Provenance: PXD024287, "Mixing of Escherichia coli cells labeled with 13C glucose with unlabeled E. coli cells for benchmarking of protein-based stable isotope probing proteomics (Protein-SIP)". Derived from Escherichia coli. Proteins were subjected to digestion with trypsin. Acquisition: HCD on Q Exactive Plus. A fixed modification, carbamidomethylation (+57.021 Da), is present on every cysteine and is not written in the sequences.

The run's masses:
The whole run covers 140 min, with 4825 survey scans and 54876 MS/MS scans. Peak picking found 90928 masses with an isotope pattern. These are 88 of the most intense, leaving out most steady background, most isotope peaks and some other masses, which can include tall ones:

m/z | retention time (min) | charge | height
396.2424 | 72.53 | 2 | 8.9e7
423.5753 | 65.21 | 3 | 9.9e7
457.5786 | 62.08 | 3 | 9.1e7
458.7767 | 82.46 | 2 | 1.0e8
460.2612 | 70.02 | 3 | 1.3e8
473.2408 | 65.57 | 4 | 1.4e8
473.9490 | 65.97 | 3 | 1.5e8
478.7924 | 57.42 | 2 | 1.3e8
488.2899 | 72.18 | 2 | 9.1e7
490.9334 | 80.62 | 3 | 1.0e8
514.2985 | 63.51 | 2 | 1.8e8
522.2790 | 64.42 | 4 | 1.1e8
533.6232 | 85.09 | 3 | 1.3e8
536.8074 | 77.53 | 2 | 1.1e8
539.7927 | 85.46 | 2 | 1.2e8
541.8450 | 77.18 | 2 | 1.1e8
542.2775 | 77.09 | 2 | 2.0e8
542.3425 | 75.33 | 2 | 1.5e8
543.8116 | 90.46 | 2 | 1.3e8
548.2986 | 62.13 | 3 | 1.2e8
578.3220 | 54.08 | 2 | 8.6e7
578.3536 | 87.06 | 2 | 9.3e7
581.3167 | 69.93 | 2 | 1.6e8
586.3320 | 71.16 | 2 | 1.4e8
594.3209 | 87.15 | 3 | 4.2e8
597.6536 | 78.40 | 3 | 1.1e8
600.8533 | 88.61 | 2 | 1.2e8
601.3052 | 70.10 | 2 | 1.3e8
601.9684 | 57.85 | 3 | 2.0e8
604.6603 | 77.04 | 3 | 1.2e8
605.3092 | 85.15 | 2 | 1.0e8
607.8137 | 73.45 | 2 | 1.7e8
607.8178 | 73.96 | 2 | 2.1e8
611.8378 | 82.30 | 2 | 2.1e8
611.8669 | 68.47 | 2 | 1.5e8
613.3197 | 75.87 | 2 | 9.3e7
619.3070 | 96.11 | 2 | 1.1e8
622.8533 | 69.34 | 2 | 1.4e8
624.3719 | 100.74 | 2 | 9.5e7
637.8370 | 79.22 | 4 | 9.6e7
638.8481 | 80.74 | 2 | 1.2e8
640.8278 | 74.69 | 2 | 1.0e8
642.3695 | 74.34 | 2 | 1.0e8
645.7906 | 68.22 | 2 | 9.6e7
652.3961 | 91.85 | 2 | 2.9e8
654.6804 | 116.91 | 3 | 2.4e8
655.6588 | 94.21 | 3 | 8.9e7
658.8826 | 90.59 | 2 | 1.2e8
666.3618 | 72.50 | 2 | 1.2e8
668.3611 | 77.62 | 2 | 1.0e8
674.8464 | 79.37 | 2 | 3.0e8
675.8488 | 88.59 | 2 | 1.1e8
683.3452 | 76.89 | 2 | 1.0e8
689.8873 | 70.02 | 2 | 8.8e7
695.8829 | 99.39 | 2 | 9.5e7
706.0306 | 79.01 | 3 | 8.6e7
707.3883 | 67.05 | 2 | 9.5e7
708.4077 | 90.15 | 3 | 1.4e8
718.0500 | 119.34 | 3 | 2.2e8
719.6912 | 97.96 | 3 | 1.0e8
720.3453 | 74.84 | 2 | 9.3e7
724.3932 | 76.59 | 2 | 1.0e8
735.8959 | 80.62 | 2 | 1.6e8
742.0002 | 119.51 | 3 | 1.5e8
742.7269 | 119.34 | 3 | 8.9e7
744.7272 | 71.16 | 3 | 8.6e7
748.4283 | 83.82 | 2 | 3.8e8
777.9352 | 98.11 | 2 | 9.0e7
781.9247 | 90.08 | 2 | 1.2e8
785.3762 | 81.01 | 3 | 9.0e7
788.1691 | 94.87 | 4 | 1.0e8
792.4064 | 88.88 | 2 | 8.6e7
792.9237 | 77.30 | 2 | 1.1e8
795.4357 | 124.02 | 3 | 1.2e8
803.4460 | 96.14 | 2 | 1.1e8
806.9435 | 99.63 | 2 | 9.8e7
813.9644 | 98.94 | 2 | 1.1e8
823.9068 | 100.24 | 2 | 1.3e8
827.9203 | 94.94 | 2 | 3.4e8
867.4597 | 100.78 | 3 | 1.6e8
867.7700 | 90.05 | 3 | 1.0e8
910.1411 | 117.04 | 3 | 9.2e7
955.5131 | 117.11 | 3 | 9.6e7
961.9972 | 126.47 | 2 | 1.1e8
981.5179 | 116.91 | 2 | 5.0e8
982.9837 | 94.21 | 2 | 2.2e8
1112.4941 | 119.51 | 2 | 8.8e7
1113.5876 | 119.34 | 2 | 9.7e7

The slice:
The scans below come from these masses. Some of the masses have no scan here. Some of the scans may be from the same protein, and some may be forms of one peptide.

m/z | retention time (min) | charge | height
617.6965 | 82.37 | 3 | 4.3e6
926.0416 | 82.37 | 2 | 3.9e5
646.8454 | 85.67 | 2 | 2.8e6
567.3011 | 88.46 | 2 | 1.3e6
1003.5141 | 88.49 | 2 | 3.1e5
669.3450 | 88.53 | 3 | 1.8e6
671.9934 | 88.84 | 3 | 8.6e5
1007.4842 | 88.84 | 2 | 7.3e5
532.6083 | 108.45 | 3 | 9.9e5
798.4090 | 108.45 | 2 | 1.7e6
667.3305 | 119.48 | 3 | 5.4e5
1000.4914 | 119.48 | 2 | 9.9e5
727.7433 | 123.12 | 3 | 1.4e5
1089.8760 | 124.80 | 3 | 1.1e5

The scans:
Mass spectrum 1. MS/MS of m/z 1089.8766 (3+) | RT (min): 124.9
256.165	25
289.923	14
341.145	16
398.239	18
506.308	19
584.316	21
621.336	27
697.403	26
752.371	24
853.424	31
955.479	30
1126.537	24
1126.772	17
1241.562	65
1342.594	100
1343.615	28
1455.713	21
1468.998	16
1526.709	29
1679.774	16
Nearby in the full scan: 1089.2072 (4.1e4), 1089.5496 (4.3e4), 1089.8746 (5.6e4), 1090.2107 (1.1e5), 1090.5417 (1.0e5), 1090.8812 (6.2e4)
Rank 1: AALAAWLEEYPDQLGIALTDCITMDAFLR, confident, 99%
Peak annotations: 256.165 is b3 | 341.145 is int(PDQ) | 398.239 is b5 | 506.308 is y4 | 584.316 is b6 | 621.336 is y5 | 697.403 is b7 | 752.371 is y6 | 853.424 is y7 | 955.479 is b9 | 1126.537 is y9 | 1241.562 is y10 | 1342.594 is y11 | 1455.713 is y12 | 1526.709 is y13

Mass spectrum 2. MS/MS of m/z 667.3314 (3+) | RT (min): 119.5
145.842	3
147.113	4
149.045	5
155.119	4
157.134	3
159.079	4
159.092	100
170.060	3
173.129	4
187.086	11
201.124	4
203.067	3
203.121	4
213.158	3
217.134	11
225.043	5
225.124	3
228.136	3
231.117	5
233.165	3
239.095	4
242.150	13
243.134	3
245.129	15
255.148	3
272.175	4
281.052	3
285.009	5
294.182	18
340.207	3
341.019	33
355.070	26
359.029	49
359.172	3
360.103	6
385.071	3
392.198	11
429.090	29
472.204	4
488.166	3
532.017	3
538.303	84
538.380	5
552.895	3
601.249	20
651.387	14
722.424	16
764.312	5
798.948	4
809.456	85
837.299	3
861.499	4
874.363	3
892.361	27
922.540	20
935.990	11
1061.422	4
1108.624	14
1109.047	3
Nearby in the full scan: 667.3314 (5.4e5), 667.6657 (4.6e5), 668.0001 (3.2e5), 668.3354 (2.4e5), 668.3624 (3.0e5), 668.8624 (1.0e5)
Rank 1: LQDDEYQWLSALPFFK, confident, 99%
Peak annotations: 147.113 is y1 | 159.092 is Imm-W | 173.129 is int(LS-CO) | 201.124 is int(LS) | 217.134 is int(PF-CO) | 225.124 is b2-NH3 | 242.150 is b2 | 245.129 is int(PF) | 294.182 is y2 | 360.103 is int(DDE) | 392.198 is int(PFF) | 472.204 is b4 | 488.166 is int(QDDE) | 538.303 is y4 | 601.249 is b5 | 651.387 is y5 | 722.424 is y6 | 764.312 is b6 | 809.456 is y7 | 874.363 is b7-H2O | 892.361 is b7 | 922.540 is y8 | 1061.422 is b8-NH3 | 1108.624 is y9

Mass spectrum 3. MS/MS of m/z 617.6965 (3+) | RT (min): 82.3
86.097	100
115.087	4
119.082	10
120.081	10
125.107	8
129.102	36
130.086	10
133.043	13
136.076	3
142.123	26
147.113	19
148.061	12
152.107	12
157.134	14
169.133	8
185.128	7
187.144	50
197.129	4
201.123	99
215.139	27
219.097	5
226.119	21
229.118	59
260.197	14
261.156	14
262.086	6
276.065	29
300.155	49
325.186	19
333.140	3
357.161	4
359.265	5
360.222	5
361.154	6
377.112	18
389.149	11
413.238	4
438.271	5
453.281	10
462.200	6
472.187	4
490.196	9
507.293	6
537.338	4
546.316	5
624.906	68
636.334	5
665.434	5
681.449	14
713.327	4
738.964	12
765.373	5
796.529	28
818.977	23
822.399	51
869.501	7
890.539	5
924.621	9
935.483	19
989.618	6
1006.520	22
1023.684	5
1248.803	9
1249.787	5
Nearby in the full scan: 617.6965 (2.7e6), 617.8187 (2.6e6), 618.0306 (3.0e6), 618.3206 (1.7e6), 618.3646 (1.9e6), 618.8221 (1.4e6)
Rank 1: LTCDIPQVKPLNIVIK, confident, 99%
Peak annotations: 86.097 is Imm-L/I | 129.102 is y1-H2O | 130.086 is y1-NH3 | 133.043 is Imm-C(cam) | 147.113 is y1 | 187.144 is a2 | 197.129 is b2-H2O | 215.139 is b2 | 260.197 is y2 | 325.186 is int(PQV) | 357.161 is b3-H2O | 359.265 is y3 | 377.112 is int(TCD) | 389.149 is int(CDI) | 438.271 is int(IPQV) | 453.281 is int(PQVK) | 462.200 is a4 | 472.187 is b4-H2O | 490.196 is b4 | 537.338 is int(PLNIV) | 624.906 is y11^2 | 681.449 is y12^2 | 738.964 is y13^2 | 796.529 is y7 | 818.977 is y14^2 | 869.501 is y15^2 | 924.621 is y8 | 1023.684 is y9 | 1248.803 is y11
Probable co-eluting peptide: DIALGEEFVNK, 2+, precursor 617.82. Ions: 229.118 is b2 | 261.156 is y2 | 300.155 is b3 | 360.222 is y3 | 413.238 is b4 | 507.293 is y4 | 636.334 is y5 | 765.373 is y6 | 822.399 is y7 | 935.483 is y8 | 1006.520 is y9

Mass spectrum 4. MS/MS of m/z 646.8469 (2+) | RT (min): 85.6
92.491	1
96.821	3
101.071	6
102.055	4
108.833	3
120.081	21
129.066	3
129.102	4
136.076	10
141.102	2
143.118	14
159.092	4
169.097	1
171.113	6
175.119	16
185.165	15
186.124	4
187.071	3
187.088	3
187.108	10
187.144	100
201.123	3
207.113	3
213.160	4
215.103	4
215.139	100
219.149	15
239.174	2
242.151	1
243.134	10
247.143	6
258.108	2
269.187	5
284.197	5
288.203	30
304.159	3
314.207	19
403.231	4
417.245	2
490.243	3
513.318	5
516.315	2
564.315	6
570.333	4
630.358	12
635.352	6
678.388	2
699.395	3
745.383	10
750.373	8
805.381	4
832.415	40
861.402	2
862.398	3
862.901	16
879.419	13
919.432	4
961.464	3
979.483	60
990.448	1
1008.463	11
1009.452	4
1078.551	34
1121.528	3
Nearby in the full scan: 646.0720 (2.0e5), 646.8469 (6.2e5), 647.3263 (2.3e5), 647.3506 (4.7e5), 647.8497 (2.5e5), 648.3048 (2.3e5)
Rank 1: TLVFSDNLDLR, confident, 99%
Peak annotations: 120.081 is Imm-F | 175.119 is y1 | 185.165 is int(LV-CO) | 187.144 is a2 | 213.160 is int(LV) | 215.139 is b2 | 219.149 is int(VF-CO) | 247.143 is int(VF) | 288.203 is y2 | 314.207 is b3 | 403.231 is y3 | 490.243 is y8^2 | 516.315 is y4 | 630.358 is y5 | 745.383 is y6 | 832.415 is y7 | 979.483 is y8 | 1078.551 is y9

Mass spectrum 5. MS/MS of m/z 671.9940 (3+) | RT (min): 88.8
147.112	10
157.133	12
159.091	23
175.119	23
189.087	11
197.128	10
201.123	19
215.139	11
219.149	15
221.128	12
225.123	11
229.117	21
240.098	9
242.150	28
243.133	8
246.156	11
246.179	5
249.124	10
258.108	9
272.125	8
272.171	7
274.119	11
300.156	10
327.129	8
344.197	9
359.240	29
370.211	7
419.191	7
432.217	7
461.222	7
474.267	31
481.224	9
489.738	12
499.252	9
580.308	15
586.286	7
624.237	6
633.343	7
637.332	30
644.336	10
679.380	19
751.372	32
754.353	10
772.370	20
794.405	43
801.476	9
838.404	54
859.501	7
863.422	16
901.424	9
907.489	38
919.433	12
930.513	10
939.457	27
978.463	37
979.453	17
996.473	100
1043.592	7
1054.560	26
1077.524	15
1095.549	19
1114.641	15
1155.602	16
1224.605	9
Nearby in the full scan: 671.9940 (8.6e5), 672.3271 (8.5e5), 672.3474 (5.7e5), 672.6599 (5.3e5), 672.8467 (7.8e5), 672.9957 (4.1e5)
Rank 1: LQQESWFVGTSNYDLAR, confident, 99%
Peak annotations: 159.091 is Imm-W | 175.119 is y1 | 201.123 is int(DL-CO) | 225.123 is b2-NH3 | 229.117 is int(DL) | 240.098 is int(QE-H2O) | 242.150 is b2 | 246.156 is y2 | 258.108 is int(QE) | 274.119 is int(SW) | 300.156 is int(DLA) | 359.240 is y3 | 370.211 is b3 | 461.222 is y8-H2O^2 | 474.267 is y4 | 489.738 is y9-H2O^2 | 499.252 is b4 | 586.286 is b5 | 637.332 is y5 | 751.372 is y6 | 754.353 is b6-H2O | 772.370 is b6 | 838.404 is y7 | 901.424 is b7-H2O | 919.433 is b7 | 939.457 is y8 | 978.463 is y9-H2O | 979.453 is y9-NH3 | 996.473 is y9 | 1077.524 is y10-H2O | 1095.549 is y10 | 1224.605 is y11-H2O
Probable co-eluting peptide: TSTFLDVYIER, 2+, precursor 672.35. Ions: 189.087 is b2 | 580.308 is y4 | 679.380 is y5 | 794.405 is y6 | 907.489 is y7 | 1054.560 is y8 | 1155.602 is y9

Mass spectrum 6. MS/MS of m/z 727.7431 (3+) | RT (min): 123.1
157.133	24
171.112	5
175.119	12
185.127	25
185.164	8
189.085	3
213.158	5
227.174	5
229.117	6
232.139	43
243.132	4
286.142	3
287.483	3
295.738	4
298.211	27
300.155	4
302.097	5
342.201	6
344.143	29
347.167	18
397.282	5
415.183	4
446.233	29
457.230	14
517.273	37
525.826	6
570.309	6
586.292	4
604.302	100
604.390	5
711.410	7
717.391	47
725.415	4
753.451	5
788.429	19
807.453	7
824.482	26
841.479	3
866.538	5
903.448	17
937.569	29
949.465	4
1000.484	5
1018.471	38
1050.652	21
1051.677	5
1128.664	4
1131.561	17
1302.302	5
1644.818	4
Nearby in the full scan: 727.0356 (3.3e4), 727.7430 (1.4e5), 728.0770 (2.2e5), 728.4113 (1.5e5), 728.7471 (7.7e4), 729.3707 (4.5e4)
Rank 1: ALLVNAEILILDDALSAVDGR, confident, 99%
Peak annotations: 157.133 is a2 | 171.112 is int(AV) | 175.119 is y1 | 185.127 is b2 | 185.164 is int(LV-CO) | 213.158 is int(LV) | 227.174 is int(LL) | 229.117 is int(LD) | 232.139 is y2 | 243.132 is int(EI) | 286.142 is int(AVD) | 298.211 is b3 | 300.155 is int(DAL) | 302.097 is int(DDA) | 342.201 is int(ILD) | 344.143 is int(LDD) | 347.167 is y3 | 397.282 is b4 | 415.183 is int(LDDA) | 446.233 is y4 | 457.230 is int(ILDD) | 517.273 is y5 | 586.292 is y6-H2O | 604.302 is y6 | 711.410 is b7 | 717.391 is y7 | 788.429 is y8 | 807.453 is b8-NH3 | 824.482 is b8 | 903.448 is y9 | 937.569 is b9 | 1018.471 is y10 | 1050.652 is b10 | 1131.561 is y11

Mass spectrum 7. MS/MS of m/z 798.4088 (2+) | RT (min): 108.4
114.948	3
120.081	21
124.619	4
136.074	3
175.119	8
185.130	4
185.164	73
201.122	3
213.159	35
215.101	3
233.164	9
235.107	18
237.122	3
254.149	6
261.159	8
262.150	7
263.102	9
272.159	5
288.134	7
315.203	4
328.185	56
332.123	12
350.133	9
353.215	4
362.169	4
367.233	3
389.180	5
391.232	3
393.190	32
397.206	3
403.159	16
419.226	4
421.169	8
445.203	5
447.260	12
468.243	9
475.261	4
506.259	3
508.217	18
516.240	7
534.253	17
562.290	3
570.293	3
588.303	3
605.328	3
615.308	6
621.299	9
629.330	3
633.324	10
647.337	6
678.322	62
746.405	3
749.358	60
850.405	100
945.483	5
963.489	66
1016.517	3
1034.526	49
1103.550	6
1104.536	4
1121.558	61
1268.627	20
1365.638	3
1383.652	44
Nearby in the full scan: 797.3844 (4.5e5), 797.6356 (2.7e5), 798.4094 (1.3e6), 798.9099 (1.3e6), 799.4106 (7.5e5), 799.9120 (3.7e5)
Rank 1: LVDFSALTAGLDMSR, confident, 99%
Peak annotations: 120.081 is Imm-F | 175.119 is y1 | 185.130 is int(AL) | 185.164 is a2 | 213.159 is b2 | 215.101 is int(VD) | 235.107 is int(FS) | 254.149 is int(SAL-H2O) | 262.150 is y2 | 263.102 is int(DF) | 272.159 is int(SAL) | 328.185 is b3 | 332.123 is int(DFS-H2O) | 350.133 is int(DFS) | 362.169 is int(VDF) | 393.190 is y3 | 419.226 is int(FSAL) | 421.169 is int(DFSA) | 508.217 is y4 | 562.290 is b5 | 605.328 is a6 | 615.308 is b6-H2O | 621.299 is y5 | 633.324 is b6 | 678.322 is y6 | 746.405 is b7 | 749.358 is y7 | 850.405 is y8 | 945.483 is y9-H2O | 963.489 is y9 | 1016.517 is y10-H2O | 1034.526 is y10 | 1103.550 is y11-H2O | 1104.536 is y11-NH3 | 1121.558 is y11 | 1268.627 is y12 | 1365.638 is y13-H2O | 1383.652 is y13

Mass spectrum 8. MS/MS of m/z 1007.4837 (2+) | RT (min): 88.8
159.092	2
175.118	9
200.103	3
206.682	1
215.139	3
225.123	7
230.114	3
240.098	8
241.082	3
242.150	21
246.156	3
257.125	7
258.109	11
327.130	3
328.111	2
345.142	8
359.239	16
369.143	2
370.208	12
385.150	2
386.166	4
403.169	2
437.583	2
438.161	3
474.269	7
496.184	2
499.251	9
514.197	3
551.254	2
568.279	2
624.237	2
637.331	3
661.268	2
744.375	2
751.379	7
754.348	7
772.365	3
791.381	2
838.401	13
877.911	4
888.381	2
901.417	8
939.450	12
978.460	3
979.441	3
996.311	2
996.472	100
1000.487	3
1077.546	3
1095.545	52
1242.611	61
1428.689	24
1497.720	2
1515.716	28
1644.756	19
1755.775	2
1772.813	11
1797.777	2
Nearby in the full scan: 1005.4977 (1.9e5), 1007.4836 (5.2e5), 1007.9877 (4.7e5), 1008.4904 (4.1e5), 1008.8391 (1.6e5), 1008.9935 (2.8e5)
The same neutral mass as scan 5, at another charge and at about the same time. Shared peaks include that scan's y3, y4, y5, y6, y7, y8, y9 and y10.
Rank 1: LQQESWFVGTSNYDLAR, confident, 99%
Peak annotations: 159.092 is Imm-W | 175.118 is y1 | 225.123 is b2-NH3 | 230.114 is int(QE-CO) | 240.098 is int(QE-H2O) | 242.150 is b2 | 246.156 is y2 | 257.125 is int(QQ) | 258.109 is int(QE) | 327.130 is int(QES-H2O) | 345.142 is int(QES) | 359.239 is y3 | 370.208 is b3 | 386.166 is int(QQE) | 474.269 is y4 | 499.251 is b4 | 568.279 is b5-H2O | 637.331 is y5 | 751.379 is y6 | 754.348 is b6-H2O | 772.365 is b6 | 838.401 is y7 | 877.911 is y15-H2O^2 | 901.417 is b7-H2O | 939.450 is y8 | 978.460 is y9-H2O | 979.441 is y9-NH3 | 996.472 is y9 | 1000.487 is b8-H2O | 1095.545 is y10 | 1242.611 is y11 | 1428.689 is y12 | 1497.720 is y13-H2O | 1515.716 is y13 | 1644.756 is y14 | 1755.775 is y15-NH3 | 1772.813 is y15

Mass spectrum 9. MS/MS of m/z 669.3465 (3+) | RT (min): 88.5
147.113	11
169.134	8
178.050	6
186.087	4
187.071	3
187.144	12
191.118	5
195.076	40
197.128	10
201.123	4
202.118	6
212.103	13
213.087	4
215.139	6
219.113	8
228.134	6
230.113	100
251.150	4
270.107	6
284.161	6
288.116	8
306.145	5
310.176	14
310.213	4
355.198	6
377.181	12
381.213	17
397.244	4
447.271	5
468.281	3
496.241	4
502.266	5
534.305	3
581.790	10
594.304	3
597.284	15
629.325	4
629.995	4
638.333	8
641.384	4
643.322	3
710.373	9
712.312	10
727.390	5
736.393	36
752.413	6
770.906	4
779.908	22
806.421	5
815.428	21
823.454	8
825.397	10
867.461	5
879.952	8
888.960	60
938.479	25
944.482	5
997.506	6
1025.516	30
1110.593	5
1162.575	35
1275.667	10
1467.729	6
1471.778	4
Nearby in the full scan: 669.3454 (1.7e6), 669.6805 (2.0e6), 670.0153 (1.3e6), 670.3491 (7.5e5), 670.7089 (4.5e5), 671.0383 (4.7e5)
Rank 1: TQFASPVLHSLLDTDAYK, confident, 99%
Peak annotations: 147.113 is y1 | 169.134 is int(PV-CO) | 187.071 is int(DA) | 191.118 is int(FA-CO) | 197.128 is int(PV) | 201.123 is int(SL) | 202.118 is a2 | 212.103 is b2-H2O | 213.087 is b2-NH3 | 219.113 is int(FA) | 230.113 is b2 | 251.150 is int(LH) | 284.161 is int(SPV) | 306.145 is int(FAS) | 310.176 is y2 | 310.213 is int(PVL) | 355.198 is int(ASPV) | 377.181 is b3 | 381.213 is y3 | 397.244 is int(SPVL) | 447.271 is int(PVLH) | 496.241 is y4 | 534.305 is int(PVLHS) | 581.790 is y10^2 | 597.284 is y5 | 629.325 is y11-H2O^2 | 638.333 is y11^2 | 712.312 is y6 | 727.390 is y13-H2O^2 | 736.393 is y13^2 | 770.906 is y14-H2O^2 | 779.908 is y14^2 | 806.421 is y15-H2O^2 | 815.428 is y15^2 | 825.397 is y7 | 879.952 is y16-H2O^2 | 888.960 is y16^2 | 938.479 is y8 | 944.482 is y17-NH3^2 | 1025.516 is y9 | 1162.575 is y10 | 1275.667 is y11 | 1471.778 is y13

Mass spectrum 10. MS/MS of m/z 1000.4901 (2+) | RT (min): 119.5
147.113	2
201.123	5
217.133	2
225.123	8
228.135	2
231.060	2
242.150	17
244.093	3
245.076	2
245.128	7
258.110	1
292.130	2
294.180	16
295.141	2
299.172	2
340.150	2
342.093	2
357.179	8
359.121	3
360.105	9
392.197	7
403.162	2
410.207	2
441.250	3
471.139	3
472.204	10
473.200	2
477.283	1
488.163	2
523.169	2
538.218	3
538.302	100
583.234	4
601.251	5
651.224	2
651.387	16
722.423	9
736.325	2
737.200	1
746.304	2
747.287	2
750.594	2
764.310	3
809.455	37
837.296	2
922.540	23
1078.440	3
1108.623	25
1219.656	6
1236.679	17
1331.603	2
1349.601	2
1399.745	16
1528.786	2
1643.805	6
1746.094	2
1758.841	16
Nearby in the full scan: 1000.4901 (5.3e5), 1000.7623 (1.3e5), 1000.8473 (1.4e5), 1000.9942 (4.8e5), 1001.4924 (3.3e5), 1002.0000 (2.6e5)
Same neutral mass as scan 2, in a different charge state and at about the same time. Recurring here: scan 2's y1, y2, y4, y5, y6, y7, y8 and y9.
Rank 1: LQDDEYQWLSALPFFK, confident, 99%
Peak annotations: 147.113 is y1 | 201.123 is int(LS) | 217.133 is int(PF-CO) | 225.123 is b2-NH3 | 231.060 is int(DD) | 242.150 is b2 | 244.093 is int(QD) | 245.076 is int(DE) | 245.128 is int(PF) | 292.130 is int(YQ) | 294.180 is y2 | 340.150 is b3-NH3 | 342.093 is int(DDE-H2O) | 357.179 is b3 | 359.121 is int(QDD) | 360.105 is int(DDE) | 392.197 is int(PFF) | 441.250 is y3 | 472.204 is b4 | 488.163 is int(QDDE) | 523.169 is int(DDEY) | 538.302 is y4 | 583.234 is b5-H2O | 601.251 is b5 | 651.387 is y5 | 722.423 is y6 | 746.304 is b6-H2O | 747.287 is b6-NH3 | 764.310 is b6 | 809.455 is y7 | 922.540 is y8 | 1078.440 is b8 | 1108.623 is y9 | 1219.656 is y10-NH3 | 1236.679 is y10 | 1349.601 is b11 | 1399.745 is y11 | 1528.786 is y12 | 1643.805 is y13 | 1758.841 is y14

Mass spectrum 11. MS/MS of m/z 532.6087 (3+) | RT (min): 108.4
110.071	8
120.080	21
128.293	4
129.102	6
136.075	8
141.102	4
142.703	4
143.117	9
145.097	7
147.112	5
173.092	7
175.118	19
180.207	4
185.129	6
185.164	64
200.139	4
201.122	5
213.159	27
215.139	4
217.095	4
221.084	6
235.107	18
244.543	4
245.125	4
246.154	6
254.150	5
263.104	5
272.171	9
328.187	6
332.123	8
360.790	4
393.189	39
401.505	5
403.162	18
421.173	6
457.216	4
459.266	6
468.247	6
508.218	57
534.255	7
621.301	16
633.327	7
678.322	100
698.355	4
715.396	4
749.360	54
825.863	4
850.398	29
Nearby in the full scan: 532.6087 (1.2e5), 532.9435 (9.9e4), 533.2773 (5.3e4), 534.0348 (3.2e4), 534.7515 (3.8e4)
The same neutral mass as scan 7, in a different charge state and at about the same time. The peaks in common include that scan's b6, y1, y3, y4, y5, y6, y7 and y8.
Rank 1: LVDFSALTAGLDMSR, confident, 99%
Peak annotations: 120.080 is Imm-F | 145.097 is int(TA-CO) | 173.092 is int(TA) | 175.118 is y1 | 185.129 is int(AL) | 185.164 is a2 | 213.159 is b2 | 215.139 is int(LT) | 217.095 is int(FS-H2O) | 235.107 is int(FS) | 245.125 is y2-NH3 | 263.104 is int(DF) | 328.187 is b3 | 393.189 is y3 | 421.173 is int(DFSA) | 508.218 is y4 | 621.301 is y5 | 633.327 is b6 | 678.322 is y6 | 749.360 is y7 | 850.398 is y8

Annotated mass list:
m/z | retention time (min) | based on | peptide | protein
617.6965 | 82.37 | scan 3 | LTCDIPQVKPLNIVIK | pncB
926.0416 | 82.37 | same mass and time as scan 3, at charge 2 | LTCDIPQVKPLNIVIK | pncB
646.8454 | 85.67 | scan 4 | TLVFSDNLDLR | pncB
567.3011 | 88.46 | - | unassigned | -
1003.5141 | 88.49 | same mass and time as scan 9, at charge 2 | TQFASPVLHSLLDTDAYK | pncB
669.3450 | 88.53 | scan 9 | TQFASPVLHSLLDTDAYK | pncB
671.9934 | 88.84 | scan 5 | LQQESWFVGTSNYDLAR | pncB
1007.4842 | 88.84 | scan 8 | LQQESWFVGTSNYDLAR | pncB
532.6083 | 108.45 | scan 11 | LVDFSALTAGLDMSR | pncB
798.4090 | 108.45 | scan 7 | LVDFSALTAGLDMSR | pncB
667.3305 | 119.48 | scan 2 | LQDDEYQWLSALPFFK | pncB
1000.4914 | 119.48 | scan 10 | LQDDEYQWLSALPFFK | pncB
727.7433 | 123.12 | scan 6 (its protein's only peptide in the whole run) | ALLVNAEILILDDALSAVDGR | mdlA (rests on one peptide)
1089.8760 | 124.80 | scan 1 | AALAAWLEEYPDQLGIALTDCITMDAFLR | pncB

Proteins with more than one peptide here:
- Scans 1, 2, 3, 4, 5, 7, 8, 9, 10 and 11: 7 peptides of Nicotinate phosphoribosyltransferase (pncB, Q8XDE8). These scans cover residues 2-19, 66-81, 154-168, 192-208, 239-267, 309-319 and 342-357 of its 400 residues.